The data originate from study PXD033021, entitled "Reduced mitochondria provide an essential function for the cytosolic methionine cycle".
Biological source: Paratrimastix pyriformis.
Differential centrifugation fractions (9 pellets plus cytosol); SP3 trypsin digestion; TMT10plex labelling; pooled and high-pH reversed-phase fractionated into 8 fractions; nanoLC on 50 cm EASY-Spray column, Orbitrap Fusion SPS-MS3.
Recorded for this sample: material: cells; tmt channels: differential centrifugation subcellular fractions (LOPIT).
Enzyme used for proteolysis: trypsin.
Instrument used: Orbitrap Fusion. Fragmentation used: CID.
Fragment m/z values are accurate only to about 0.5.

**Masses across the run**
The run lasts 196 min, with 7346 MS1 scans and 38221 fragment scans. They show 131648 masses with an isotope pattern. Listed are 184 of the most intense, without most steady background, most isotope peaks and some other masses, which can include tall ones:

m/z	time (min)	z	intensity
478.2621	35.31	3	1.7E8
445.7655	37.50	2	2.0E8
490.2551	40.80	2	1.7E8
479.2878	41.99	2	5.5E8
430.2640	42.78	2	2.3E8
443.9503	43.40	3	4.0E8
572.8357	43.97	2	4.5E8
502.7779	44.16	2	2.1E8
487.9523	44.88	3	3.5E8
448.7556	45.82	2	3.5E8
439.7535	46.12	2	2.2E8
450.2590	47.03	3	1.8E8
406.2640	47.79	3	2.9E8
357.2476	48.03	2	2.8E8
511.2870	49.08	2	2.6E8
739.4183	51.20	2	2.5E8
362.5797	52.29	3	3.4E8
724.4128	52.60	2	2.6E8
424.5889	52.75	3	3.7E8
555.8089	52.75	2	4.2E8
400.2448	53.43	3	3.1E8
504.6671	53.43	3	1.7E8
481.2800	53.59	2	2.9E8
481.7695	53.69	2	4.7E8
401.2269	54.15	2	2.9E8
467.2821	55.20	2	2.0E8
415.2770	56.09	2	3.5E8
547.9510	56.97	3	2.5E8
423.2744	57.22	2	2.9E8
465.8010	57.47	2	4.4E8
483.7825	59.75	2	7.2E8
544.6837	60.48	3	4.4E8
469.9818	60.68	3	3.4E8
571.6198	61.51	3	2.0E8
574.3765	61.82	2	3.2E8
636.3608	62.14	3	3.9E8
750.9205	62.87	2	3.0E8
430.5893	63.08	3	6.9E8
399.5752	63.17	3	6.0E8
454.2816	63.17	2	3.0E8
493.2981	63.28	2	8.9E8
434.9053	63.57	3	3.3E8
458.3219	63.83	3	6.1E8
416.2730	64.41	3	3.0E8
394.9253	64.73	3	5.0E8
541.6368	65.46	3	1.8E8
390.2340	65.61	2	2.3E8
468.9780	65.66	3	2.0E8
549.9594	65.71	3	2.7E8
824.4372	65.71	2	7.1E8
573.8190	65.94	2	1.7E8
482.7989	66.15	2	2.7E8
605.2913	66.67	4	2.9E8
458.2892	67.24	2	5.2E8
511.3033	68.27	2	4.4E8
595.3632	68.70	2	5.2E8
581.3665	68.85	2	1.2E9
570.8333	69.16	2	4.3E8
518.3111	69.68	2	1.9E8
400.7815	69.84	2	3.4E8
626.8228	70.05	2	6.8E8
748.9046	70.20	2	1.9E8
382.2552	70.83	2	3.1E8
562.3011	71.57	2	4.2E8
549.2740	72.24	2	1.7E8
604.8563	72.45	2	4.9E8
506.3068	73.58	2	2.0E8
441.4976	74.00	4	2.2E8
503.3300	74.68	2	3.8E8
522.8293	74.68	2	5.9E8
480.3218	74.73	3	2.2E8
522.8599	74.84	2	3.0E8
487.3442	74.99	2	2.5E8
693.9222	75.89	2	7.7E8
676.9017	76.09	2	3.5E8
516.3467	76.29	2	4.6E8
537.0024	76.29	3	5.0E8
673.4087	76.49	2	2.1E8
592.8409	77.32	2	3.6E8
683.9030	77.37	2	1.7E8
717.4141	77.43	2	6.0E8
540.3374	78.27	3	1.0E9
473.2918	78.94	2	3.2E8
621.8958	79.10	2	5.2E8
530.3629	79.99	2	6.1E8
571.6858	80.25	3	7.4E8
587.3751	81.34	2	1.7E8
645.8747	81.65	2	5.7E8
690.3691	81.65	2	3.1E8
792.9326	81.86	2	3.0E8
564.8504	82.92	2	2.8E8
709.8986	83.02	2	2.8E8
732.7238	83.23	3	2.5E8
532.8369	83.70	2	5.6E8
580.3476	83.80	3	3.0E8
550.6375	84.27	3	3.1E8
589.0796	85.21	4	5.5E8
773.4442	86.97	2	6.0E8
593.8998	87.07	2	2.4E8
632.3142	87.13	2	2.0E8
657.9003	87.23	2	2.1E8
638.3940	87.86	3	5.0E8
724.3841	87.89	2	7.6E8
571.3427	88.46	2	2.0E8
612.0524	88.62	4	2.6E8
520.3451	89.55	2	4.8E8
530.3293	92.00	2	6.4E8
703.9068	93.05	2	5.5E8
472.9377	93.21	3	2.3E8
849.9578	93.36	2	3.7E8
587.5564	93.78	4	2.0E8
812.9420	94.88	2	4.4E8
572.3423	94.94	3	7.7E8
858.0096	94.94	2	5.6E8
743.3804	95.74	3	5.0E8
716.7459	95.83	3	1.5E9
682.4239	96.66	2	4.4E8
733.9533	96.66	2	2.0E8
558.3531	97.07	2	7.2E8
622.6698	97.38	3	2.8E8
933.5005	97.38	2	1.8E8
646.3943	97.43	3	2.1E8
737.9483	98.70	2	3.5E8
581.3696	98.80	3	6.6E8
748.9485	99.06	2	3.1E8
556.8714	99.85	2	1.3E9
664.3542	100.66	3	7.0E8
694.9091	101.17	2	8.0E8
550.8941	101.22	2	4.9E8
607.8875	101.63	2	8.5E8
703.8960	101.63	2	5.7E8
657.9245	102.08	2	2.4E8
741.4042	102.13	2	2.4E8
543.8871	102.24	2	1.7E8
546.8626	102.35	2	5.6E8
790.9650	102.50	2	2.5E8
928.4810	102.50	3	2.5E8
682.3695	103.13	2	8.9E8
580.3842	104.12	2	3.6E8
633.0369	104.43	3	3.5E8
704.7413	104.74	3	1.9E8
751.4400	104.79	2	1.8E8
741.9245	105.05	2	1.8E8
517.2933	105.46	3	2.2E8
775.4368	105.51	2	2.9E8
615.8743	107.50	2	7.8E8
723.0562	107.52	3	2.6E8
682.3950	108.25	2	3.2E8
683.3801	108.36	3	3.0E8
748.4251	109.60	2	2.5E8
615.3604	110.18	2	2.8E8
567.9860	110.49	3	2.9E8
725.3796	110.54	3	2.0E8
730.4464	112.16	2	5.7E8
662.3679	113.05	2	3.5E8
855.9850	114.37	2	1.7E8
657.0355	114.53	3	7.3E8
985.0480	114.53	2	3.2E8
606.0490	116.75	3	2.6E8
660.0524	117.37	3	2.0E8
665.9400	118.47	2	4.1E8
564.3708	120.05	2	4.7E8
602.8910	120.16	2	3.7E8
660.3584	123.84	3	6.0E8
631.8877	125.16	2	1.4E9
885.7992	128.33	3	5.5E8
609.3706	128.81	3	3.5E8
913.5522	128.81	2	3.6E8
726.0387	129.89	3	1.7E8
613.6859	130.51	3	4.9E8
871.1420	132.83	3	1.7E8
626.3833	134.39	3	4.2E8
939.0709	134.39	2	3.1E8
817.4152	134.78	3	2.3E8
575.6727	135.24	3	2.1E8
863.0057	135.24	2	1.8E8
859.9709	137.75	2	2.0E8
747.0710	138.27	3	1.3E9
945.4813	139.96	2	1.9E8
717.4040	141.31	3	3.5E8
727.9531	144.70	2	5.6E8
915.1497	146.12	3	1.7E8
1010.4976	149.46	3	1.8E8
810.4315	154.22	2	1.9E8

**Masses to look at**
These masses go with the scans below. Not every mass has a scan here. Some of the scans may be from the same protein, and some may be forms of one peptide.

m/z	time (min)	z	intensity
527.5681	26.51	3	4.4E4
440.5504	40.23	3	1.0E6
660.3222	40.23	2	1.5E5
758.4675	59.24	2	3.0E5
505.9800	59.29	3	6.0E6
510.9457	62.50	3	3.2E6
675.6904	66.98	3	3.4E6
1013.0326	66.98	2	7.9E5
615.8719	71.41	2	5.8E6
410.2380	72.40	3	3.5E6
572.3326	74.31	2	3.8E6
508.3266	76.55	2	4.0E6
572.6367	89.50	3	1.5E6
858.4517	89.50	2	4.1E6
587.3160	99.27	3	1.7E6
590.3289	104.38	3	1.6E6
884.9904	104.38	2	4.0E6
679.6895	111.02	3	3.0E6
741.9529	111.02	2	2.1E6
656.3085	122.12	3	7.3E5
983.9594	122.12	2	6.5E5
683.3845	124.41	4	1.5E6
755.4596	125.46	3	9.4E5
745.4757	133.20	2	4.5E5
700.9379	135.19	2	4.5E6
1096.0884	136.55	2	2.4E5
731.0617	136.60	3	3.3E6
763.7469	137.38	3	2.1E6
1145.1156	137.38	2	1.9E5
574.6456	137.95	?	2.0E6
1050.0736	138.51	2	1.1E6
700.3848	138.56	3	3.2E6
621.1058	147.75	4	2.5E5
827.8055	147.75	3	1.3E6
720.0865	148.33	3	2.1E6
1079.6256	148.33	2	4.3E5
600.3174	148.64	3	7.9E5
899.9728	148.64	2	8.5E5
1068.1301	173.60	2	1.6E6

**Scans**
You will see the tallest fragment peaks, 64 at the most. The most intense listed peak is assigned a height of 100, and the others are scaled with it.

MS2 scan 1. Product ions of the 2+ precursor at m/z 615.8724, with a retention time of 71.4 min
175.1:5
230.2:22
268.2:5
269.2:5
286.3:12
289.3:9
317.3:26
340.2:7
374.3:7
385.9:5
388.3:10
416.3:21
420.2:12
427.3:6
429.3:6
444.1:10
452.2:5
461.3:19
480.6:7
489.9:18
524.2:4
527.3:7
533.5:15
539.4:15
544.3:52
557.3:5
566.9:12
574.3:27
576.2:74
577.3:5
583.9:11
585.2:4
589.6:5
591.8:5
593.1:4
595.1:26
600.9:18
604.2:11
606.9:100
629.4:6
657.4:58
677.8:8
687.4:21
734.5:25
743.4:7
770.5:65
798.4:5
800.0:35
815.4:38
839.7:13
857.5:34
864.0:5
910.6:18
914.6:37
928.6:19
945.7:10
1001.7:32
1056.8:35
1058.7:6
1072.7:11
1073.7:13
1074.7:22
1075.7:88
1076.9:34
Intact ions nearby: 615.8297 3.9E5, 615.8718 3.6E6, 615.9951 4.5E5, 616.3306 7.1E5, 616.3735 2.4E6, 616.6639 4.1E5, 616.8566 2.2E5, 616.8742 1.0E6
Peak assignments: y1 +R at 175.1, y3 +AQ at 374.3, y4 +S at 461.3, y5 +L at 574.3, y6 +I at 687.4, y7 +Q at 815.4, y8 +V at 914.6, b1 +[TMT6plex]-S at 317.3, b2 +V at 416.3, b3 +Q at 544.3, b4 +I at 657.4, b5 +L at 770.5, b6 +S at 857.5, b7 +A at 928.6, y5-NH3 at 557.3, y7-NH3 at 798.4, b3-NH3 at 527.3, b7-H2O at 910.6, a1 at 289.3, a2 at 388.3, a4 at 629.4, p-H2O^2+ at 606.9
Sequence: [TMT6plex]-SVQILSAQR
ID confidence: 99%
Other candidates: none
Protein: Auxin transport protein BIG (PAPYR_8637, A0ABQ8UET3)

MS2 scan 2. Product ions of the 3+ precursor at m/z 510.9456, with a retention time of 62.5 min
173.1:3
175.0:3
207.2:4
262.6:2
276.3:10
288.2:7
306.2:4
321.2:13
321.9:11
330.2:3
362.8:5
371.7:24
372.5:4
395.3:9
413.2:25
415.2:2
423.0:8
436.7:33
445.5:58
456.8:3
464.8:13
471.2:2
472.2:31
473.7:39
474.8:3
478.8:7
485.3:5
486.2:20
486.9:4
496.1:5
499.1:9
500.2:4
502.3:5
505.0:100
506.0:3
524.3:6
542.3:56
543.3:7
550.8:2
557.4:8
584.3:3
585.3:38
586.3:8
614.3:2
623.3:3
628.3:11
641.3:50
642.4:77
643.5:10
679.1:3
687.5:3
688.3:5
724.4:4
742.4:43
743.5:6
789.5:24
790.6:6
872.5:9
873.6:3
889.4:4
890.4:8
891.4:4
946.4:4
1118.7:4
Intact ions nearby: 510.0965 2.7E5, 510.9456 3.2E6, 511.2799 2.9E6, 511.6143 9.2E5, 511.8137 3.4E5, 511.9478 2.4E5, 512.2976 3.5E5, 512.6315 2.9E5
Peak assignments: y1 +R at 175.0, y2 +T at 276.3, y3 +H at 413.2, y3^2+ at 207.2, y4 +E at 542.3, y5 +V at 641.3, y5^2+ at 321.2, y6 +T at 742.4, y6^2+ at 371.7, y7 +F at 889.4, y7^2+ at 445.5, y8 +G at 946.4, y8^2+ at 473.7, b3 +[TMT6plex]-AGG at 415.2, b4 +G at 472.2, b5 +I at 585.3, b6 +G at 642.4, b6^2+ at 321.9, b7 +F at 789.5, b8 +T at 890.4, b10 +VE at 1118.7, b11^2+ +H at 628.3, y4-H2O at 524.3, y5-H2O at 623.3, y6-H2O at 724.4, y8-H2O^2+ at 464.8, b9-H2O^2+ at 486.2, a2 at 330.2, a5 at 557.4, b7^2+ or y3-H2O at 395.3, b8-H2O or y7-NH3 at 872.5, p-H2O^3+ at 505.0, y4 isotope at 543.3, b5 isotope at 586.3, b6 isotope at 643.5, y6 isotope at 743.5, b7 isotope at 790.6, b8 isotope at 891.4
Sequence: [TMT6plex]-AGGGIGFTVEHTR
ID confidence: 99%
Other candidates: none
Protein: Probable imidazolonepropionase (PAPYR_72, A0ABQ8UUS8)

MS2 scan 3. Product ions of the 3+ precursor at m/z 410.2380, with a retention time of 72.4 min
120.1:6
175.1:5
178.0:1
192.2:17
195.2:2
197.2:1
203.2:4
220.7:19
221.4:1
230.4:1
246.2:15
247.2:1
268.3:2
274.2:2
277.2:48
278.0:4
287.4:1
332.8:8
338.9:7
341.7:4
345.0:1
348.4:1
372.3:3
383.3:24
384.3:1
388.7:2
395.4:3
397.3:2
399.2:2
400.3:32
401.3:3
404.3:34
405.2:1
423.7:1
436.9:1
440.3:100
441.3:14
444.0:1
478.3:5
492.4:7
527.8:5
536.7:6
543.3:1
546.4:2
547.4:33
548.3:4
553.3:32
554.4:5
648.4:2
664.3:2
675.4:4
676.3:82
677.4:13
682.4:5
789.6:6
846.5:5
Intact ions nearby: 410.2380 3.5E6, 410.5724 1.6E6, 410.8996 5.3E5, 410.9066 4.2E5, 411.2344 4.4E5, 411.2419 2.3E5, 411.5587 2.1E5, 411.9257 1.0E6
Peak assignments: y1 +R at 175.1, y2 +A at 246.2, y3 +H at 383.3, y3^2+ at 192.2, y4 +G at 440.3, y4^2+ at 220.7, y5 +L at 553.3, y5^2+ at 277.2, y6 +E at 682.4, y6^2+ at 341.7, b2 +[TMT6plex]-GI at 400.3, b3 +F at 547.4, b4 +E at 676.3, b4^2+ at 338.9, b5 +L at 789.6, b5^2+ at 395.4, b6 +G at 846.5, b7^2+ +H at 492.4, b8^2+ +A at 527.8, y6-H2O^2+ at 332.8, a2 at 372.3, p-H2O^3+ at 404.3, imm F at 120.1, y3 isotope at 384.3, b2 isotope at 401.3, y4 isotope at 441.3, b3 isotope at 548.3, y5 isotope at 554.4, b4 isotope at 677.4
Sequence: [TMT6plex]-GIFELGHAR
ID confidence: 99%
Other candidates: none
Protein: Probable imidazolonepropionase (PAPYR_72, A0ABQ8UUS8)

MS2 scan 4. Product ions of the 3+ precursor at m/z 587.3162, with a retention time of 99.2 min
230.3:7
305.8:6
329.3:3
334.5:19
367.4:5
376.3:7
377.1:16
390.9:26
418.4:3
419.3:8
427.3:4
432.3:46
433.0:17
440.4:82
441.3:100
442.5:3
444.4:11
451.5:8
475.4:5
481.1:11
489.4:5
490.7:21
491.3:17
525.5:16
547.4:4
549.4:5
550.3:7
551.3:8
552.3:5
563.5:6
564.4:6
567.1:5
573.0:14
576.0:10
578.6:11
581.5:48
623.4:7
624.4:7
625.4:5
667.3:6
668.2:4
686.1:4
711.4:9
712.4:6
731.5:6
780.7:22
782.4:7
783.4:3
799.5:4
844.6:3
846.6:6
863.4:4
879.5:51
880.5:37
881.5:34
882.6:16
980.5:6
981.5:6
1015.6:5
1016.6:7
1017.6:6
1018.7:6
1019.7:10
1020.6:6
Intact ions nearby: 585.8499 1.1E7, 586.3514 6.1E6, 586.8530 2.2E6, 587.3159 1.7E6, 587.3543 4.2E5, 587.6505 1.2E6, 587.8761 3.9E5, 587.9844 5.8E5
Peak assignments: y3 +FER at 451.5, y5 +FI at 711.4, y6 +A at 782.4, y7 +P at 879.5, y7^2+ at 440.4, y8 +T at 980.5, y8^2+ at 490.7, y10^2+ +GL at 576.0, b1 +[TMT6plex]-H at 367.4, b4 +NEG at 667.3, b4^2+ at 334.5, b5 +L at 780.7, b5^2+ at 390.9, b6^2+ +T at 441.3, b8^2+ +PA at 525.5, b6-H2O^2+ at 432.3, p-H2O^3+ at 581.5, y6 isotope at 783.4
Sequence: [TMT6plex]-HNEGLTPAFIFER
ID confidence: 99%
Other candidates: none
Protein: Auxin transport protein BIG (PAPYR_8637, A0ABQ8UET3)

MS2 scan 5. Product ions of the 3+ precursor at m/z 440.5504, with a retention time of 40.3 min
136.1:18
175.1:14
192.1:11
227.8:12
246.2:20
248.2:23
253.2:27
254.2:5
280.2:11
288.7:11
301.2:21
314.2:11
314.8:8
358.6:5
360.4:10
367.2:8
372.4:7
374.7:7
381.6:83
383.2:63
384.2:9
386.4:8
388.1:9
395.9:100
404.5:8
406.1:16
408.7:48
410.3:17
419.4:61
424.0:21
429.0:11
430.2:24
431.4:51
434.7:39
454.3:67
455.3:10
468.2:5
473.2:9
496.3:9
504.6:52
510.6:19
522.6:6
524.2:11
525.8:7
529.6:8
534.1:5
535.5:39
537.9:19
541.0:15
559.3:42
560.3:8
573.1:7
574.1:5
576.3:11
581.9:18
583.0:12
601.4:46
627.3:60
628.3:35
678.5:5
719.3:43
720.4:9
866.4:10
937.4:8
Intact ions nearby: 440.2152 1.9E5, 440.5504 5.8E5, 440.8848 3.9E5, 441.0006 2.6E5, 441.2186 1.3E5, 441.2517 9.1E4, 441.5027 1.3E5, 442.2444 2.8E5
Peak assignments: y1 +R at 175.1, y2 +A at 246.2, y3 +H at 383.2, y3^2+ at 192.1, y4 +A at 454.3, y4^2+ at 227.8, y5 +F at 601.4, y6^2+ +C[Carbamidomethyl] at 381.6, y8^2+ +EE at 510.6, b2 +[TMT6plex]-AE at 430.2, b3 +E at 559.3, b4 +C[Carbamidomethyl] at 719.3, b4^2+ at 360.4, b5 +F at 866.4, b6 +A at 937.4, b7^2+ +H at 537.9, y6-H2O^2+ at 372.4, b1 or y5^2+ at 301.2, p-H2O^3+ at 434.7, y3 isotope at 384.2, y4 isotope at 455.3, b3 isotope at 560.3, b4 isotope at 720.4
Sequence: [TMT6plex]-AEEC[Carbamidomethyl]FAHAR
ID confidence: 99%
Other candidates: none
Protein: Bardet-Biedl syndrome 4 protein (PAPYR_7796, A0ABQ8UJ84)

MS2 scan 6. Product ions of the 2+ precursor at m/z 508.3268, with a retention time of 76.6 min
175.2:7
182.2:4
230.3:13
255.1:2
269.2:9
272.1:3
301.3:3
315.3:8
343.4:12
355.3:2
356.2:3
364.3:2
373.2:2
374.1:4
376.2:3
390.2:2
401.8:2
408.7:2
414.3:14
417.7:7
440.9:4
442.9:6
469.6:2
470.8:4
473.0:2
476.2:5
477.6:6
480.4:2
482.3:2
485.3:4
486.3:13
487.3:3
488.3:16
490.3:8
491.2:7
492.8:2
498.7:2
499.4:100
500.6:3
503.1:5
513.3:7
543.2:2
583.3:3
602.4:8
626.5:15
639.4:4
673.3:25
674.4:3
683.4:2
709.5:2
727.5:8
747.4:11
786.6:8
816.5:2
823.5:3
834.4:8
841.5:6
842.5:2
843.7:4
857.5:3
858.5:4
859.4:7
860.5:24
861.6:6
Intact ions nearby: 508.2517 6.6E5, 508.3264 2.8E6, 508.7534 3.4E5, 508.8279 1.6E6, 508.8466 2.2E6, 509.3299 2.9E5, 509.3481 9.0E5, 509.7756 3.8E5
Peak assignments: y1 +R at 175.2, y3 +TN at 390.2, y5 +VL at 602.4, y6 +A at 673.3, b1 +[TMT6plex]-I at 343.4, b2 +A at 414.3, b3 +V at 513.3, b4 +L at 626.5, b5 +T at 727.5, b6 +N at 841.5, y2-NH3 at 272.1, y3-NH3 at 373.2, y4-NH3 at 486.3, b5-H2O at 709.5, b6-H2O at 823.5, a1 at 315.3, p-H2O^2+ at 499.4, y4-NH3 isotope at 487.3, y6 isotope at 674.4, b6 isotope at 842.5
Sequence: [TMT6plex]-IAVLTNR
ID confidence: 99%
Other candidates: none
Protein: Auxin transport protein BIG (PAPYR_8637, A0ABQ8UET3)

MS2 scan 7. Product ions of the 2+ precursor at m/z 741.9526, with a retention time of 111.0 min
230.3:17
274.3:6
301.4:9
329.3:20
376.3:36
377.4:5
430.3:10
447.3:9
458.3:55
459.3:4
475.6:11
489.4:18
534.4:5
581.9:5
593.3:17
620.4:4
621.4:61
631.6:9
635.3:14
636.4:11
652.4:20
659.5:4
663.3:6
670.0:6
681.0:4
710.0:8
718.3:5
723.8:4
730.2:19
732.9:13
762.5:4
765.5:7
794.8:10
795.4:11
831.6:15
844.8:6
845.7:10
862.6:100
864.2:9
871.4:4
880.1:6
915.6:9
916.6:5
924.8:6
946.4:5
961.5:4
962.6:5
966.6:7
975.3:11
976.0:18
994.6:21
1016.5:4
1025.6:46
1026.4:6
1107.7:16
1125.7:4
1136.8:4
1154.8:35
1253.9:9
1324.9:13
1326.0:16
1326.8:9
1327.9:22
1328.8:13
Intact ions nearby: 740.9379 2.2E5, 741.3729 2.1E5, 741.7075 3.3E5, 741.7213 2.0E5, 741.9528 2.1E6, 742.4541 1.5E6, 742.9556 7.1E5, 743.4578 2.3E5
Peak assignments: y1 +K[TMT6plex] at 376.3, y2 +I at 489.4, y3 +Y at 652.4, y4 +L at 765.5, y5 +P at 862.6, y6 +Y at 1025.6, y7 +E at 1154.8, b1 +[TMT6plex]-V at 329.3, b2 +E at 458.3, b3 +Y at 621.4, b5 +PL at 831.6, b6 +Y at 994.6, b7 +I at 1107.7, y7-H2O at 1136.8, a1 at 301.4, a2 at 430.3, a3 at 593.3, a6 at 966.6, p-H2O^2+ at 732.9, y1 isotope at 377.4, b2 isotope at 459.3, y6 isotope at 1026.4
Sequence: [TMT6plex]-VEYPLYIK[TMT6plex]
ID confidence: 99%
Other candidates: none
Protein: Bardet-Biedl syndrome 4 protein (PAPYR_7796, A0ABQ8UJ84)

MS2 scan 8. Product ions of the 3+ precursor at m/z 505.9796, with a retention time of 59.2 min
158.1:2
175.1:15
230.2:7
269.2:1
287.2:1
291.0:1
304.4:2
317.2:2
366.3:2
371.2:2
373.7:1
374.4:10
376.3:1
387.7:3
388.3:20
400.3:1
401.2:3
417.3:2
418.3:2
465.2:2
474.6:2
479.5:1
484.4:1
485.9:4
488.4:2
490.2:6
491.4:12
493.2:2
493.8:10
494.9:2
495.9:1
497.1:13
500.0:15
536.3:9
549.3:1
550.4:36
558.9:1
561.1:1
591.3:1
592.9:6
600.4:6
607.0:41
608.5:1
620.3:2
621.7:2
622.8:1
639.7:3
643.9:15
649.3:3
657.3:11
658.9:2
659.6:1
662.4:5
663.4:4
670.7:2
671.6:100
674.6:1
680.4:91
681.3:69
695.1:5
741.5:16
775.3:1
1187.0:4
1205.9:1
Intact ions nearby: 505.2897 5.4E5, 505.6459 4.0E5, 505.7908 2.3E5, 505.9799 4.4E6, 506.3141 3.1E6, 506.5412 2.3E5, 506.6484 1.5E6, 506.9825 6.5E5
Peak assignments: y1 +R at 175.1, y2 +E at 304.4, y7 at 741.5, y9^2+ +TK[TMT6plex] at 600.4, b3^2+ +[TMT6plex]-STK[TMT6plex] at 388.3, b5^2+ +PG at 465.2, b6^2+ +G at 493.8, b8^2+ +LL at 607.0, b9^2+ +E at 671.6, y1-NH3 at 158.1, b9-H2O^2+ at 662.4, p-H2O^3+ at 500.0
Sequence: [TMT6plex]-STK[TMT6plex]PGGLLER
ID confidence: 99%
Other candidates: none
Protein: Auxin transport protein BIG (PAPYR_8637, A0ABQ8UET3)

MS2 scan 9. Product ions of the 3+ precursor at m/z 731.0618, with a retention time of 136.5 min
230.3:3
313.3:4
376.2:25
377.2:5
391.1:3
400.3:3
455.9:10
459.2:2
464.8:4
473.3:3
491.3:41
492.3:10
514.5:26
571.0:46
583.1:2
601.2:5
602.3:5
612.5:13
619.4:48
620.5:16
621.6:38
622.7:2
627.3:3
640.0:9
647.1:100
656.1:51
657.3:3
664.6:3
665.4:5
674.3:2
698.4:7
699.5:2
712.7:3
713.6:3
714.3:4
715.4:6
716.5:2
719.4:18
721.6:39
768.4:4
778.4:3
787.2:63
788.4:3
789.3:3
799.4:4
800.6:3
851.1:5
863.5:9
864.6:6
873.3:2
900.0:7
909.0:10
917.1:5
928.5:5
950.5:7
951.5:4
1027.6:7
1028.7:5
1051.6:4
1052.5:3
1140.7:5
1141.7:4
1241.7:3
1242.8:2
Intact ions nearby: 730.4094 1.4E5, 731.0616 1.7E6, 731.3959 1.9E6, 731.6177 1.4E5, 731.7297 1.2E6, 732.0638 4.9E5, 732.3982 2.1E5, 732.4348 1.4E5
Peak assignments: y1 +K[TMT6plex] at 376.2, y2 +D at 491.3, y3 +Q at 619.4, y5 +ML at 863.5, y6 +S at 950.5, y7 +T at 1051.6, y8^2+ +L at 583.1, b2 +[TMT6plex]-DN at 459.2, b4 +PA at 627.3, b5 +A at 698.4, b6 +T at 799.4, b7 +E at 928.5, b8 +V at 1027.6, b8^2+ at 514.5, b9 +L at 1140.7, b9^2+ at 571.0, b10 +T at 1241.7, b10^2+ at 621.6, b13^2+ +SML at 787.2, b14^2+ +Q at 851.1, y2-H2O at 473.3, y4-NH3 at 715.4, b10-H2O^2+ at 612.5, b11-H2O^2+ at 656.1, b12-H2O^2+ at 721.6, y1 isotope at 377.2, y2 isotope at 492.3, y3 isotope at 620.5, b5 isotope at 699.5, y4-NH3 isotope at 716.5, y5 isotope at 864.6, y6 isotope at 951.5, b8 isotope at 1028.7, y7 isotope at 1052.5, b9 isotope at 1141.7, b10 isotope at 1242.8
Sequence: [TMT6plex]-DNPAATEVLTSMLQDK[TMT6plex]
ID confidence: 99%
Other candidates: none
Protein: Auxin transport protein BIG (PAPYR_8637, A0ABQ8UET3)

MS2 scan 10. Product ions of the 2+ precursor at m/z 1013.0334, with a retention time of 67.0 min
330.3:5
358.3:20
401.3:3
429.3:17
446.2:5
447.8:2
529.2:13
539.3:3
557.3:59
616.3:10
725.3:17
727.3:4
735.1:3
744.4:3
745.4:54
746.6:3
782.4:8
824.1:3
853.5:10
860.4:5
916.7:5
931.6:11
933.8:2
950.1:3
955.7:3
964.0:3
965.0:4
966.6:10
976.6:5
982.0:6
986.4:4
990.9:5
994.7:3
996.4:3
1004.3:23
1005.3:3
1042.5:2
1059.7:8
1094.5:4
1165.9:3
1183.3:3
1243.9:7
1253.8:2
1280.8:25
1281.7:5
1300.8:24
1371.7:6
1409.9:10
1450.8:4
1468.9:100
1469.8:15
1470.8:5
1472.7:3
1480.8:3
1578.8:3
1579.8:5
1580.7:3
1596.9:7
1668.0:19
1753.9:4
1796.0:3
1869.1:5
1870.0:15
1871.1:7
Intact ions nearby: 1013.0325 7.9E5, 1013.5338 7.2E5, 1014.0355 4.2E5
Peak assignments: y6 at 616.3, y7 +E at 745.4, y8 +D at 860.4, y9 +A at 931.6, y10 +Q at 1059.7, y12 +AL at 1243.9, y13 +G at 1300.8, y14 +A at 1371.7, y15 +P at 1468.9, y15^2+ at 735.1, y16 +Q at 1596.9, y17 +A at 1668.0, b1 +[TMT6plex]-Q at 358.3, b2 +A at 429.3, b3 +Q at 557.3, b5 +PA at 725.3, b6 +G at 782.4, b7 +A at 853.5, b8 +L at 966.6, b9 +Q at 1094.5, b10 +A at 1165.9, b11 +D at 1280.8, b12 +E at 1409.9, b13 +A at 1480.8, b16 +TTA at 1753.9, y7-H2O at 727.3, y10-NH3 at 1042.5, y15-H2O at 1450.8, y16-H2O at 1578.8, y16-NH3 at 1579.8, b3-H2O at 539.3, a1 at 330.3, a2 at 401.3, a3 at 529.2, p-H2O^2+ at 1004.3, b11 isotope at 1281.7, y15 isotope at 1469.8, y16-NH3 isotope at 1580.7
Sequence: [TMT6plex]-QAQPAGALQADEATTAPR
ID confidence: 99%
Other candidates: none
Protein: Auxin transport protein BIG (PAPYR_8637, A0ABQ8UET3)

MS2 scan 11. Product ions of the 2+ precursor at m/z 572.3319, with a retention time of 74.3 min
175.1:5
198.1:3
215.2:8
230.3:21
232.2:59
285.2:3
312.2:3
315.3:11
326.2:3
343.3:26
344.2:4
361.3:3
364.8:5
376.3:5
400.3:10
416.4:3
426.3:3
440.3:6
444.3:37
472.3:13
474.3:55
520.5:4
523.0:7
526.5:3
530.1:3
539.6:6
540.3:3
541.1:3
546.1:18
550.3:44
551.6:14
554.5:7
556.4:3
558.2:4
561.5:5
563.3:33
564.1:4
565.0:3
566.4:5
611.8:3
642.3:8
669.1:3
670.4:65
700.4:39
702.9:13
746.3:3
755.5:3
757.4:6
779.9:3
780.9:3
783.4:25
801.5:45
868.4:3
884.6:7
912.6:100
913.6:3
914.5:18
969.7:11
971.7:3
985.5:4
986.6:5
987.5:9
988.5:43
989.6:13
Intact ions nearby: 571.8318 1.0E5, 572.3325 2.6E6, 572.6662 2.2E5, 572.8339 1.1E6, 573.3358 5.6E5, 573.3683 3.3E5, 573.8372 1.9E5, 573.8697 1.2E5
Peak assignments: y1 +R at 175.1, y2 +G at 232.2, y3 +E at 361.3, y4 +L at 474.3, y6 +PE at 700.4, y7 +T at 801.5, b1 +[TMT6plex]-L at 343.3, b2 +T at 444.3, b4 +PE at 670.4, b6 +LE at 912.6, b7 +G at 969.7, y2-NH3 at 215.2, b2-H2O at 426.3, a1 at 315.3, a2 at 416.4, a6 at 884.6, y7-H2O or b5 at 783.4, p-H2O^2+ at 563.3, b6 isotope at 913.6
Sequence: [TMT6plex]-LTPELEGR
ID confidence: 99%
Other candidates: none
Protein: Auxin transport protein BIG (PAPYR_8637, A0ABQ8UET3)

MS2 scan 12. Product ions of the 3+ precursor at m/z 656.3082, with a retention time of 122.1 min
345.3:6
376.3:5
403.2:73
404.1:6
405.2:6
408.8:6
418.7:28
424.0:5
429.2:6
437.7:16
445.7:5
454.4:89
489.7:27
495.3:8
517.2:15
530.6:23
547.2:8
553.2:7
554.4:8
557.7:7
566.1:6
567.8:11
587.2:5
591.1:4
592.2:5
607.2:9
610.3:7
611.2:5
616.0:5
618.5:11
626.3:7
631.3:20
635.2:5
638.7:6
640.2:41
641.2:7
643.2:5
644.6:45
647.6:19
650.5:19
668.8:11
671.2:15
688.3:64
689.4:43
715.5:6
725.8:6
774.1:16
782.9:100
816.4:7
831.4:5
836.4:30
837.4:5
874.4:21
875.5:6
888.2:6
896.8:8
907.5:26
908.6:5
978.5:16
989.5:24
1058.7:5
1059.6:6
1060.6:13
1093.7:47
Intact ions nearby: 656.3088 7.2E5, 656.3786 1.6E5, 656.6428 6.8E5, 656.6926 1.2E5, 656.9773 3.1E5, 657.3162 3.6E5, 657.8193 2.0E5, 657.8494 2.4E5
Peak assignments: y3 +PMR at 403.2, y4 +N at 517.2, y5 +N at 631.3, y6 +G at 688.3, y7 +W at 874.4, y7^2+ at 437.7, y8 +D at 989.5, y8^2+ at 495.3, y9 +A at 1060.6, y9^2+ at 530.6, b1 +[TMT6plex]-D at 345.3, b3 +C[Carbamidomethyl]L at 618.5, b5 +AF at 836.4, b6 +A at 907.5, b6^2+ at 454.4, b7 +A at 978.5, b7^2+ at 489.7, b8 +D at 1093.7, b8^2+ at 547.2, b10^2+ +WG at 668.8, b12^2+ +NN at 782.9, b12-H2O^2+ at 774.1, y11^2+ or b9^2+ at 640.2, p-H2O^3+ at 650.5, y3 isotope at 404.1, b5 isotope at 837.4, y7 isotope at 875.5, b6 isotope at 908.6
Sequence: [TMT6plex]-DC[Carbamidomethyl]LAFAADWGNNPMR
ID confidence: 99%
Other candidates: none
Protein: Pre-mRNA-processing factor 39 (PAPYR_997, A0ABQ8UTA6)

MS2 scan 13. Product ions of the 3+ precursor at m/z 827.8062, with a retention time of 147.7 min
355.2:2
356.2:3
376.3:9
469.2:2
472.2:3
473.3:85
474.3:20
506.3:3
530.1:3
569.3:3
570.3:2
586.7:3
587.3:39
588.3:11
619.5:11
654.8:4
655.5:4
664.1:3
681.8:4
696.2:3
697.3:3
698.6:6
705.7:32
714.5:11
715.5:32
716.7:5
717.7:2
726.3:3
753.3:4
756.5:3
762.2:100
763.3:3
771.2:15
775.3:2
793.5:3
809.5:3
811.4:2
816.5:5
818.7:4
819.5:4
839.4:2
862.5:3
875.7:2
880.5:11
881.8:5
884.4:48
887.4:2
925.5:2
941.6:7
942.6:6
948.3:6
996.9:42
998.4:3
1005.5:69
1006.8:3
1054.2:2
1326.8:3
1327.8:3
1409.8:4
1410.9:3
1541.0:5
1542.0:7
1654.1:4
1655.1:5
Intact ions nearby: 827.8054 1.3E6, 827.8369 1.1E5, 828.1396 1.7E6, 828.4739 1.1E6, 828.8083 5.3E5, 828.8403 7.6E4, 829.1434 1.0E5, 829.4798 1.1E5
Peak assignments: y1 +K[TMT6plex] at 376.3, y2 +P at 473.3, y3 +N at 587.3, y4 +Q at 715.5, y6 +IL at 941.6, b2 +[TMT6plex]-YL at 506.3, b3 +I at 619.5, b5 +SS at 793.5, b6 +S at 880.5, b10 at 1326.8, b10^2+ at 664.1, b11^2+ +T at 714.5, b12 +I at 1541.0, b12^2+ at 771.2, b13 +I at 1654.1, b14^2+ +L at 884.4, b15^2+ +Q at 948.3, b16^2+ +N at 1005.5, b6-H2O at 862.5, b11-H2O at 1409.8, b11-H2O^2+ at 705.7, b12-H2O^2+ at 762.2, y2 isotope at 474.3, y3 isotope at 588.3, y4 isotope at 716.7, b10 isotope at 1327.8, b11-H2O isotope at 1410.9, b13 isotope at 1655.1
Sequence: [TMT6plex]-YLISSSPDSFTIILQNPK[TMT6plex]
ID confidence: 99%
Other candidates: none
Protein: Auxin transport protein BIG (PAPYR_8637, A0ABQ8UET3)

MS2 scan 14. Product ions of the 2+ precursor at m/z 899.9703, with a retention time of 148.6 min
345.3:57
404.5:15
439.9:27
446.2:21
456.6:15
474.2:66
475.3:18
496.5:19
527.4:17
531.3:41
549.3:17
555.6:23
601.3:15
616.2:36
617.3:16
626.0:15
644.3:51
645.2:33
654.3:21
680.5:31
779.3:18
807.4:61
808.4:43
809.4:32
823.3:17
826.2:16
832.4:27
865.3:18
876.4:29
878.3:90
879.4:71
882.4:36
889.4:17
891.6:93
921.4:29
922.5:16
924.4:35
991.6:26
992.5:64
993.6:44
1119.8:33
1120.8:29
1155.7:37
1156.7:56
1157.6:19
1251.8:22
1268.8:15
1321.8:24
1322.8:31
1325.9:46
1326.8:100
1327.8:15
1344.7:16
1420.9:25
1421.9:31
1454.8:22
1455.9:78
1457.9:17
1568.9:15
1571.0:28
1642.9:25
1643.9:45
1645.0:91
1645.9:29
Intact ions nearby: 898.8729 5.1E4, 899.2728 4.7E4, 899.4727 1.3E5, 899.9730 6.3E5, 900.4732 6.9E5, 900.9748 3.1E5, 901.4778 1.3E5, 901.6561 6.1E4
Peak assignments: y5 at 549.3, y6 +M at 680.5, y8 +LQ at 921.4, y9 +A at 992.5, y10 +Y at 1155.7, y11 +L at 1268.8, y12 +G at 1325.9, y13 +E at 1454.8, b1 +[TMT6plex]-D at 345.3, b2 +E at 474.2, b3 +G at 531.3, b4 +L at 644.3, b5 +Y at 807.4, b6 +A at 878.3, b7 +L at 991.6, b8 +Q at 1119.8, b10 +MA at 1321.8, b11 +V at 1420.9, y11-NH3 at 1251.8, a2 at 446.2, b2 isotope at 475.3, y8 isotope at 922.5, y9 isotope at 993.6, b8 isotope at 1120.8
Sequence: [TMT6plex]-DEGLYALQMAVFGR
ID confidence: 99%
Other candidates: none
Protein: Auxin transport protein BIG (PAPYR_8637, A0ABQ8UET3)

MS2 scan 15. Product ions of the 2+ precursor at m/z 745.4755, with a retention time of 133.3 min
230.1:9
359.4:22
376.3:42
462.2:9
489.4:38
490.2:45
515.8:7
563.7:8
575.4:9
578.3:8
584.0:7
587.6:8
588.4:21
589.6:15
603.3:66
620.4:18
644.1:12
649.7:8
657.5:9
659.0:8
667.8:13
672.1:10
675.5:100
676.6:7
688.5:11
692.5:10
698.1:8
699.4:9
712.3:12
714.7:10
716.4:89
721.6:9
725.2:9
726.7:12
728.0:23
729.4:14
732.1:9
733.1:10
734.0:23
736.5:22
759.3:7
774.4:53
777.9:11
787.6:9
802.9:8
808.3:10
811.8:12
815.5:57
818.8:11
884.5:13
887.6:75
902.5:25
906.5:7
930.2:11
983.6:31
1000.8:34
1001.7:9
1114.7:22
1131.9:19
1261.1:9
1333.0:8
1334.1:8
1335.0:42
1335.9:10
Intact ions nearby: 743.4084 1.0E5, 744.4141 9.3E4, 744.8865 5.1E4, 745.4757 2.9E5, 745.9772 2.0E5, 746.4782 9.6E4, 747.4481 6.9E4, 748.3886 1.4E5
Peak assignments: y1 +K[TMT6plex] at 376.3, y2 +L at 489.4, y3 +V at 588.4, y4 +S at 675.5, y5 +V at 774.4, y6 +L at 887.6, y7 +I at 1000.8, b1 +[TMT6plex]-E at 359.4, b2 +M at 490.2, b3 +I at 603.3, b4 +L at 716.4, b5 +V at 815.5, b6 +S at 902.5, b8 +VL at 1114.7, b6-H2O at 884.5, a2 at 462.2, a3 at 575.4, b7-H2O or y7-NH3 at 983.6, p-H2O^2+ at 736.5, y4 isotope at 676.6, y7 isotope at 1001.7
Sequence: [TMT6plex]-EMILVSVLK[TMT6plex]
ID confidence: 99%
Other candidates: none
Protein: Auxin transport protein BIG (PAPYR_8637, A0ABQ8UET3)

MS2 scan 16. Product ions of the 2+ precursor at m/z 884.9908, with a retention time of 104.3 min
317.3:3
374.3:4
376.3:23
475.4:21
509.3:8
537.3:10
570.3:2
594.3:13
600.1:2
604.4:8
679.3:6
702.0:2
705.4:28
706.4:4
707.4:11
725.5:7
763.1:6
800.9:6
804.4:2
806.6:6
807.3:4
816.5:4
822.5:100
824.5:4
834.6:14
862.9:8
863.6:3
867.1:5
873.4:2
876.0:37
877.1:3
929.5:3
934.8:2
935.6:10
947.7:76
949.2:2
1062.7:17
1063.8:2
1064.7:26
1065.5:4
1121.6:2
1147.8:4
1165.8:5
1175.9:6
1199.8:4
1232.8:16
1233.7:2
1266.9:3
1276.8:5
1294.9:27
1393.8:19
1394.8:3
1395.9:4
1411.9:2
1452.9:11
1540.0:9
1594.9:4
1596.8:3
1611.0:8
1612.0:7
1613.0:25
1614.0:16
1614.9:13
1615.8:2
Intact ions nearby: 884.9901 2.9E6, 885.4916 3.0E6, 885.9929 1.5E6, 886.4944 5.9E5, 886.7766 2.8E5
Peak assignments: y1 +K[TMT6plex] at 376.3, y2 +V at 475.4, y3 +E at 604.4, y4 +T at 705.4, y5 +E at 834.6, y6 +L at 947.7, y7 +D at 1062.7, y9 +GL at 1232.8, y10 +Y at 1395.9, y11 +G at 1452.9, b1 +[TMT6plex]-S at 317.3, b2 +G at 374.3, b3 +Y at 537.3, b4 +G at 594.3, b5 +L at 707.4, b6 +D at 822.5, b7 +L at 935.6, b8 +E at 1064.7, b9 +T at 1165.8, b10 +E at 1294.9, b11 +V at 1393.8, y5-H2O at 816.5, b9-H2O at 1147.8, b10-H2O at 1276.8, a3 at 509.3, p-H2O^2+ at 876.0, y4 isotope at 706.4, y7 isotope at 1063.8, b8 isotope at 1065.5, y9 isotope at 1233.7, b11 isotope at 1394.8
Sequence: [TMT6plex]-SGYGLDLETEVK[TMT6plex]
ID confidence: 99%
Other candidates: none
Protein: Probable imidazolonepropionase (PAPYR_72, A0ABQ8UUS8)

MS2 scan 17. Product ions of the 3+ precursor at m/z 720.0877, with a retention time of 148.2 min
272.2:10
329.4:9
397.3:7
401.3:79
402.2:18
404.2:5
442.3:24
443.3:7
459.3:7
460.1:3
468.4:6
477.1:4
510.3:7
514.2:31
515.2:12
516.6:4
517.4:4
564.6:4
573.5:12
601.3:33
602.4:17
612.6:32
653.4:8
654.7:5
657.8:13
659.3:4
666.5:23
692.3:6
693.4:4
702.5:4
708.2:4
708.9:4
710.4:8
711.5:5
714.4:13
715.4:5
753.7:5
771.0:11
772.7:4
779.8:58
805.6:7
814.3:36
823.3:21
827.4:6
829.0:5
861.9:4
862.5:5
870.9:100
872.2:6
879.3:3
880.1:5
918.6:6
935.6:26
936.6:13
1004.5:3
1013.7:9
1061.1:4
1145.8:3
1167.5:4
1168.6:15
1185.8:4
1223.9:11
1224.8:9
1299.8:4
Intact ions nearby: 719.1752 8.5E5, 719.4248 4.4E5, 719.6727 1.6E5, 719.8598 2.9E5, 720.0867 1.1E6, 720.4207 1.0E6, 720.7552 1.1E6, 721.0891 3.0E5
Peak assignments: y3 +PER at 401.3, y4 +I at 514.2, y5 +S at 601.3, y7 +LL at 827.4, y9 +GE at 1013.7, y11 +PL at 1223.9, y11^2+ at 612.6, y14^2+ +GPQ at 753.7, b1 +[TMT6plex]-V at 329.4, b2 +L at 442.3, b4 +PN at 653.4, b5 +G at 710.4, b7 +PQ at 935.6, b9 +PL at 1145.8, b9^2+ at 573.5, b11^2+ +GE at 666.5, b13^2+ +LL at 779.8, b14^2+ +S at 823.3, b7-NH3 at 918.6, b10-NH3 at 1185.8, b14-H2O^2+ at 814.3, b15-H2O^2+ at 870.9, y3 isotope at 402.2, b2 isotope at 443.3, y4 isotope at 515.2, y5 isotope at 602.4, b7 isotope at 936.6, y11 isotope at 1224.8
Sequence: [TMT6plex]-VLPNGPQPLGELLSIPER
ID confidence: 99%
Other candidates: none
Protein: Auxin transport protein BIG (PAPYR_8637, A0ABQ8UET3)

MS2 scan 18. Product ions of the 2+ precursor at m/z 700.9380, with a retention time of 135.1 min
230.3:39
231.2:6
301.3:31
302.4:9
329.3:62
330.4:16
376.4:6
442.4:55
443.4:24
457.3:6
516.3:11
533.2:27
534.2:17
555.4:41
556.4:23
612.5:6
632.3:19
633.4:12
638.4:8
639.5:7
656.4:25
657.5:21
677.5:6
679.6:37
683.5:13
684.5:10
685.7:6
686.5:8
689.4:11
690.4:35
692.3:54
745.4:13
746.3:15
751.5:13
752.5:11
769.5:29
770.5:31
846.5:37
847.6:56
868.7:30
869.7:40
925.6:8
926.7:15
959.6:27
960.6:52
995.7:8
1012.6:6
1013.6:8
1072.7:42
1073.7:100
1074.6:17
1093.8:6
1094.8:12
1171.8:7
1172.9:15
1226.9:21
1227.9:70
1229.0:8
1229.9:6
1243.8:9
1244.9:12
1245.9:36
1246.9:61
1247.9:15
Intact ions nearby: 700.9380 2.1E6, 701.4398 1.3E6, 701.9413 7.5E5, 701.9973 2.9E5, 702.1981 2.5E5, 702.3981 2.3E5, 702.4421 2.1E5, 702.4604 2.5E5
Peak assignments: y5 at 533.2, y6 +V at 632.3, y7 +L at 745.4, y8 +T at 846.5, y9 +L at 959.6, y10 +L at 1072.7, b1 +[TMT6plex]-V at 329.3, b2 +L at 442.4, b3 +L at 555.4, b4 +T at 656.4, b5 +L at 769.5, b6 +V at 868.7, b7 +G at 925.6, b8 +S at 1012.6, b10 +VD at 1226.9, y5-NH3 at 516.3, b4-H2O at 638.4, b5-H2O at 751.5, b8-NH3 at 995.7, b9-H2O at 1093.8, a1 at 301.3, p-H2O^2+ at 692.3
Sequence: [TMT6plex]-VLLTLVGSVDR
ID confidence: 99%
Other candidates: none
Protein: Auxin transport protein BIG (PAPYR_8637, A0ABQ8UET3)

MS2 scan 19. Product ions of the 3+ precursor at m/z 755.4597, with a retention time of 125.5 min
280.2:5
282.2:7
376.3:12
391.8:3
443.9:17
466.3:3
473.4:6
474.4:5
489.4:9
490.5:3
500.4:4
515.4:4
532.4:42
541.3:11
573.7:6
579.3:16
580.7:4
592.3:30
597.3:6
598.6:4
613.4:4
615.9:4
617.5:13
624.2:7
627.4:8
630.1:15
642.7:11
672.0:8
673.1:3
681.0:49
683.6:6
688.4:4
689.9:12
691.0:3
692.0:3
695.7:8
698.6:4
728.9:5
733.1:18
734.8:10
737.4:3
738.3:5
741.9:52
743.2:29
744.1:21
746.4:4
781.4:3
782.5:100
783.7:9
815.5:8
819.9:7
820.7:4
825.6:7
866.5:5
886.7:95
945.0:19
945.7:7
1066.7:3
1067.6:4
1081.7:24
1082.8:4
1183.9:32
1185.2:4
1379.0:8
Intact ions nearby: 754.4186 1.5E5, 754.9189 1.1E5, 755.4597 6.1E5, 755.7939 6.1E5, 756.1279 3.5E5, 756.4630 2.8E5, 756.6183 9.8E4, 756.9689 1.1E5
Peak assignments: y1 +K[TMT6plex] at 376.3, y2 +L at 489.4, y3 +Q at 617.5, y4 +A at 688.4, y6 +PT at 886.7, y6^2+ at 443.9, y7^2+ +L at 500.4, y9 +PS at 1183.9, y9^2+ at 592.3, y10^2+ +T at 642.7, y12^2+ +PT at 741.9, b3 +[TMT6plex]-LTA at 515.4, b5 +PA at 683.6, b6 +V at 782.5, b9 +PTT at 1081.7, b9^2+ at 541.3, b12 +PSL at 1379.0, b12^2+ at 689.9, b17^2+ at 945.0, y12-H2O^2+ at 733.1, b9-H2O^2+ at 532.4, b12-H2O^2+ at 681.0, y2 isotope at 490.5, b6 isotope at 783.7, b9 isotope at 1082.8
Sequence: [TMT6plex]-LTAPAVPTTPSLPTAQLK[TMT6plex]
ID confidence: 99%
Other candidates: none
Protein: Auxin transport protein BIG (PAPYR_8637, A0ABQ8UET3)

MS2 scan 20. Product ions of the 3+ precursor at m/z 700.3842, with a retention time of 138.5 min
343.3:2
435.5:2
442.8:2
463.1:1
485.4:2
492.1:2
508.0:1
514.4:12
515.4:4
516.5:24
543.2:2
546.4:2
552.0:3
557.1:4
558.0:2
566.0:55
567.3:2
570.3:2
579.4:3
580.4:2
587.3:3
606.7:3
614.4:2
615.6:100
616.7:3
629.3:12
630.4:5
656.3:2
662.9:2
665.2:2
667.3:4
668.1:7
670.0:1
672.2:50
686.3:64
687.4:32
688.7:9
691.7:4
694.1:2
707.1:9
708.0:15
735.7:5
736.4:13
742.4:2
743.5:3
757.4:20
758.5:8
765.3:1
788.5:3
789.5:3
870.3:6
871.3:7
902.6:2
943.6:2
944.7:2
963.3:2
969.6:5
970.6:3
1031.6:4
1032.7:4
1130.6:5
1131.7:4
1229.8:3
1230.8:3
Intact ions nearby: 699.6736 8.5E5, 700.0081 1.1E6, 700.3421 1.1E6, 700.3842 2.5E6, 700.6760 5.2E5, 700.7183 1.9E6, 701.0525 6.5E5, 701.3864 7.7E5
Peak assignments: y4 at 514.4, y5 +D at 629.3, y6 +G at 686.3, y7 +A at 757.4, y9 +VL at 969.6, y12^2+ +NEV at 656.3, y13^2+ +T at 707.1, b5 at 788.5, b7 +NE at 1031.6, b7^2+ at 516.5, b8 +V at 1130.6, b8^2+ at 566.0, b9 +V at 1229.8, b9^2+ at 615.6, b10^2+ +L at 672.2, b12^2+ +AG at 736.4, b10-H2O^2+ at 662.9, y4 isotope at 515.4, y5 isotope at 630.4, y7 isotope at 758.5, y9 isotope at 970.6, b8 isotope at 1131.7
Sequence: [TMT6plex]-LAC[Carbamidomethyl]ITNEVVLAGDPLER
ID confidence: 99%
Other candidates: none
Protein: Auxin transport protein BIG (PAPYR_8637, A0ABQ8UET3)

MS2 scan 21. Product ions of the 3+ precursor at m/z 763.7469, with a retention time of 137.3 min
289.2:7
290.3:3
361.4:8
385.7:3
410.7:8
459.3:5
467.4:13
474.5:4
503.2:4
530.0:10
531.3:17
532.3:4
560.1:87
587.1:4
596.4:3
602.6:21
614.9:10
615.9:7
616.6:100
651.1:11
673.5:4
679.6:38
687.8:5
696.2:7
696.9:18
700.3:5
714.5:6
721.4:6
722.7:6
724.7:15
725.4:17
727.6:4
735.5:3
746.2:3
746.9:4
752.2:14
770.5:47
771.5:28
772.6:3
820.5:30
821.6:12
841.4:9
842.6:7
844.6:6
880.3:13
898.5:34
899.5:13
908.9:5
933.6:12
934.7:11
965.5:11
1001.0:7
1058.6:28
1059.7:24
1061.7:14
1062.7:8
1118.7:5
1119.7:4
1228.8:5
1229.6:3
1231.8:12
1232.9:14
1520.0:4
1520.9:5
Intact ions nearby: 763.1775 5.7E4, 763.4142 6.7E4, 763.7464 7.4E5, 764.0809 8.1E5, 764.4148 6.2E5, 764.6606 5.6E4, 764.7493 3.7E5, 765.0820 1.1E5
Peak assignments: y4 at 474.5, y5 +G at 531.3, y7 +AA at 673.5, y8 +P at 770.5, y8^2+ at 385.7, y9 +A at 841.4, y10 +G at 898.5, y11 +C[Carbamidomethyl] at 1058.6, y11^2+ at 530.0, y13 +GI at 1228.8, y13^2+ at 614.9, y15^2+ +LQ at 735.5, b3 +[TMT6plex]-TTA at 503.2, b5 +FA at 721.4, b6 +V at 820.5, b7 +L at 933.6, b7^2+ at 467.4, b8 +Q at 1061.7, b9 +G at 1118.7, b9^2+ at 560.1, b10 +I at 1231.8, b10^2+ at 616.6, b11^2+ +C[Carbamidomethyl] at 696.9, b12^2+ +G at 725.4, b13 +A at 1520.0, b15^2+ +PA at 844.6, b16^2+ +A at 880.3, b18^2+ +GL at 965.5, b5^2+ or y3 at 361.4, y5 isotope at 532.3, y8 isotope at 771.5, b6 isotope at 821.6, y10 isotope at 899.5, y11 isotope at 1059.7, b8 isotope at 1062.7, y13 isotope at 1229.6
Sequence: [TMT6plex]-TTAFAVLQGIC[Carbamidomethyl]GAPAAGLADR
ID confidence: 99%
Other candidates: none
Protein: Auxin transport protein BIG (PAPYR_8637, A0ABQ8UET3)

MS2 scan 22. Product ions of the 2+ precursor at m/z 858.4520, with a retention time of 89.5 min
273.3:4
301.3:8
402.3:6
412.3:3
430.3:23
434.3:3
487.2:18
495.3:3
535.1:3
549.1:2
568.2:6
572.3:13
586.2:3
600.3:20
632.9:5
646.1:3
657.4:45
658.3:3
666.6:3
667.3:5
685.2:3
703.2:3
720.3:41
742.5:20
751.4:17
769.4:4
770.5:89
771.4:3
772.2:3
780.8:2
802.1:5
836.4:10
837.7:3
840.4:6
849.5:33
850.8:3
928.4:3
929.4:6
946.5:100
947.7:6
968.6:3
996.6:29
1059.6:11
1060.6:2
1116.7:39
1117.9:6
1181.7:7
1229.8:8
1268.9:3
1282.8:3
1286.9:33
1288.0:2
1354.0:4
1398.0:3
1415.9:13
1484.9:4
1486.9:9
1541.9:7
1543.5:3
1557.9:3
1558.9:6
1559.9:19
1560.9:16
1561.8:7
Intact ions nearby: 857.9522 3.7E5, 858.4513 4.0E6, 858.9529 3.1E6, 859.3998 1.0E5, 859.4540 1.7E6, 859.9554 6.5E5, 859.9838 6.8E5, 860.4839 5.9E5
Peak assignments: y4 at 434.3, y5 +T at 535.1, y7 +GQ at 720.3, y9 +PE at 946.5, y10 +L at 1059.6, y11 +G at 1116.7, y12 +L at 1229.8, y13 +G at 1286.9, y14 +E at 1415.9, b1 +[TMT6plex]-A at 301.3, b2 +E at 430.3, b3 +G at 487.2, b4 +L at 600.3, b5 +G at 657.4, b6 +L at 770.5, b8 +PE at 996.6, b10 +GQ at 1181.7, b11 +T at 1282.8, b12 +A at 1354.0, b13 +M at 1484.9, b14 +G at 1541.9, y9-H2O at 928.4, y9-NH3 at 929.4, b2-H2O at 412.3, a1 at 273.3, a2 at 402.3, a4 at 572.3, a6 at 742.5, a8 at 968.6, b5 isotope at 658.3, b6 isotope at 771.4, y10 isotope at 1060.6, y13 isotope at 1288.0
Sequence: [TMT6plex]-AEGLGLPEGQTAMGR
ID confidence: 99%
Other candidates: none
Protein: Pre-mRNA-processing factor 39 (PAPYR_997, A0ABQ8UTA6)

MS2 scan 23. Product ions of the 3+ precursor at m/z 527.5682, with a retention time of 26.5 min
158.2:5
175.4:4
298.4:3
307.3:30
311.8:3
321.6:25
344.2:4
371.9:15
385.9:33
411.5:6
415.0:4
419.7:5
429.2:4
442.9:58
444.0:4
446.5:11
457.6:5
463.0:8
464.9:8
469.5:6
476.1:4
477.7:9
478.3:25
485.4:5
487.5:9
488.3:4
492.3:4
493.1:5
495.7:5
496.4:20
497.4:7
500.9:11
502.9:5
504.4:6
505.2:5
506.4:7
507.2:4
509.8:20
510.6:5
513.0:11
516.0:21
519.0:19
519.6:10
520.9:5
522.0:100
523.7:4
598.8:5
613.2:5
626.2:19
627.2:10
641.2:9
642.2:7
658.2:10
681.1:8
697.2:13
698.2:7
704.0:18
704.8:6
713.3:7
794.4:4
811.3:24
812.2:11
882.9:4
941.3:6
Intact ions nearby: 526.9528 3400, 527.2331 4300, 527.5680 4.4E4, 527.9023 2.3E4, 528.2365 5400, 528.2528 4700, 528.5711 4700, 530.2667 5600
Peak assignments: y3 +QC[Carbamidomethyl]R at 463.0, y4 +Y at 626.2, y5 +A at 697.2, y6 +N at 811.3, b1 +[TMT6plex]-N at 344.2, b3 +C[Carbamidomethyl]H at 641.2, b3^2+ at 321.6, b4^2+ +E at 385.9, b5^2+ +N at 442.9, b6^2+ +A at 478.3, b9^2+ +YQC[Carbamidomethyl] at 704.0, a2 at 476.1, a3 at 613.2, y4 isotope at 627.2, y5 isotope at 698.2, y6 isotope at 812.2
Sequence: [TMT6plex]-NC[Carbamidomethyl]HENAYQC[Carbamidomethyl]R
ID confidence: 99%
Other candidates: none
Protein: Auxin transport protein BIG (PAPYR_8637, A0ABQ8UET3)

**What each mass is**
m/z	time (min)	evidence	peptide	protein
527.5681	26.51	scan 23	[TMT6plex]-NC[Carbamidomethyl]HENAYQC[Carbamidomethyl]R	Auxin transport protein BIG (A0ABQ8UET3)
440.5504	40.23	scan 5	[TMT6plex]-AEEC[Carbamidomethyl]FAHAR	Bardet-Biedl syndrome 4 protein (A0ABQ8UJ84)
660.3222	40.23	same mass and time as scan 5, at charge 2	[TMT6plex]-AEEC[Carbamidomethyl]FAHAR	Bardet-Biedl syndrome 4 protein (A0ABQ8UJ84)
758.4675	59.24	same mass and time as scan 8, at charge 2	[TMT6plex]-STK[TMT6plex]PGGLLER	Auxin transport protein BIG (A0ABQ8UET3)
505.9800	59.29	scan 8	[TMT6plex]-STK[TMT6plex]PGGLLER	Auxin transport protein BIG (A0ABQ8UET3)
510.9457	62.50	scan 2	[TMT6plex]-AGGGIGFTVEHTR	Probable imidazolonepropionase (A0ABQ8UUS8)
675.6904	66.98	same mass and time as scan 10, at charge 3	[TMT6plex]-QAQPAGALQADEATTAPR	Auxin transport protein BIG (A0ABQ8UET3)
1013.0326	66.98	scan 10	[TMT6plex]-QAQPAGALQADEATTAPR	Auxin transport protein BIG (A0ABQ8UET3)
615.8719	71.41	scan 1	[TMT6plex]-SVQILSAQR	Auxin transport protein BIG (A0ABQ8UET3)
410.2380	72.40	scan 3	[TMT6plex]-GIFELGHAR	Probable imidazolonepropionase (A0ABQ8UUS8)
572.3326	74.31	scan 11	[TMT6plex]-LTPELEGR	Auxin transport protein BIG (A0ABQ8UET3)
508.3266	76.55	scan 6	[TMT6plex]-IAVLTNR	Auxin transport protein BIG (A0ABQ8UET3)
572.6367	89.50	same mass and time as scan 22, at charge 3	[TMT6plex]-AEGLGLPEGQTAMGR	Pre-mRNA-processing factor 39 (A0ABQ8UTA6)
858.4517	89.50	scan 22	[TMT6plex]-AEGLGLPEGQTAMGR	Pre-mRNA-processing factor 39 (A0ABQ8UTA6)
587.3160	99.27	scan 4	[TMT6plex]-HNEGLTPAFIFER	Auxin transport protein BIG (A0ABQ8UET3)
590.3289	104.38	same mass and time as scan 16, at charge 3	[TMT6plex]-SGYGLDLETEVK[TMT6plex]	Probable imidazolonepropionase (A0ABQ8UUS8)
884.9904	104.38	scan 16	[TMT6plex]-SGYGLDLETEVK[TMT6plex]	Probable imidazolonepropionase (A0ABQ8UUS8)
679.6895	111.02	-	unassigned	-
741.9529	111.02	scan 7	[TMT6plex]-VEYPLYIK[TMT6plex]	Bardet-Biedl syndrome 4 protein (A0ABQ8UJ84)
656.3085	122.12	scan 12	[TMT6plex]-DC[Carbamidomethyl]LAFAADWGNNPMR	Pre-mRNA-processing factor 39 (A0ABQ8UTA6)
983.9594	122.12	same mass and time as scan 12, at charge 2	[TMT6plex]-DC[Carbamidomethyl]LAFAADWGNNPMR	Pre-mRNA-processing factor 39 (A0ABQ8UTA6)
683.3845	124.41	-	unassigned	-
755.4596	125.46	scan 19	[TMT6plex]-LTAPAVPTTPSLPTAQLK[TMT6plex]	Auxin transport protein BIG (A0ABQ8UET3)
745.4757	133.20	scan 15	[TMT6plex]-EMILVSVLK[TMT6plex]	Auxin transport protein BIG (A0ABQ8UET3)
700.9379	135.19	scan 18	[TMT6plex]-VLLTLVGSVDR	Auxin transport protein BIG (A0ABQ8UET3)
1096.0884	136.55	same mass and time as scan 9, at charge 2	[TMT6plex]-DNPAATEVLTSMLQDK[TMT6plex]	Auxin transport protein BIG (A0ABQ8UET3)
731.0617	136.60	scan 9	[TMT6plex]-DNPAATEVLTSMLQDK[TMT6plex]	Auxin transport protein BIG (A0ABQ8UET3)
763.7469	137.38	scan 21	[TMT6plex]-TTAFAVLQGIC[Carbamidomethyl]GAPAAGLADR	Auxin transport protein BIG (A0ABQ8UET3)
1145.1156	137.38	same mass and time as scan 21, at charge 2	[TMT6plex]-TTAFAVLQGIC[Carbamidomethyl]GAPAAGLADR	Auxin transport protein BIG (A0ABQ8UET3)
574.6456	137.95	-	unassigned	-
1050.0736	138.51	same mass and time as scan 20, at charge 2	[TMT6plex]-LAC[Carbamidomethyl]ITNEVVLAGDPLER	Auxin transport protein BIG (A0ABQ8UET3)
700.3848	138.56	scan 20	[TMT6plex]-LAC[Carbamidomethyl]ITNEVVLAGDPLER	Auxin transport protein BIG (A0ABQ8UET3)
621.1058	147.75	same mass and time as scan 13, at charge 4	[TMT6plex]-YLISSSPDSFTIILQNPK[TMT6plex]	Auxin transport protein BIG (A0ABQ8UET3)
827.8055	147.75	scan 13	[TMT6plex]-YLISSSPDSFTIILQNPK[TMT6plex]	Auxin transport protein BIG (A0ABQ8UET3)
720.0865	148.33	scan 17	[TMT6plex]-VLPNGPQPLGELLSIPER	Auxin transport protein BIG (A0ABQ8UET3)
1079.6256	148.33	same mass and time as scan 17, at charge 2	[TMT6plex]-VLPNGPQPLGELLSIPER	Auxin transport protein BIG (A0ABQ8UET3)
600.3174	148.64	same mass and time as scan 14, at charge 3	[TMT6plex]-DEGLYALQMAVFGR	Auxin transport protein BIG (A0ABQ8UET3)
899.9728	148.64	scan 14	[TMT6plex]-DEGLYALQMAVFGR	Auxin transport protein BIG (A0ABQ8UET3)
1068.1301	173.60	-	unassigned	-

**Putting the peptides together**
- Scans 1, 4, 6, 8, 9, 10, 11, 13, 14, 15, 17, 18, 19, 20, 21 and 23: 16 peptides of Auxin transport protein BIG (PAPYR_8637, A0ABQ8UET3). These scans cover residues 111-120, 277-283, 350-367, 629-645, 661-678, 1290-1297, 1315-1332, 1462-1470, 1505-1515, 1521-1534, 1679-1699, 1921-1930, 2064-2072, 2081-2098, 2165-2180 and 2608-2620 of its 2710 residues.
- Scans 2, 3 and 16: 3 peptides of Probable imidazolonepropionase (PAPYR_72, A0ABQ8UUS8). These scans cover residues 116-128, 158-169 and 237-245 of its 426 residues.
- Scans 5 and 7: 2 peptides of Bardet-Biedl syndrome 4 protein (PAPYR_7796, A0ABQ8UJ84). These scans cover residues 55-62 and 143-151 of its 429 residues.
- Scans 12 and 22: 2 peptides of Pre-mRNA-processing factor 39 (PAPYR_997, A0ABQ8UTA6). These scans cover residues 375-389 and 454-468 of its 588 residues.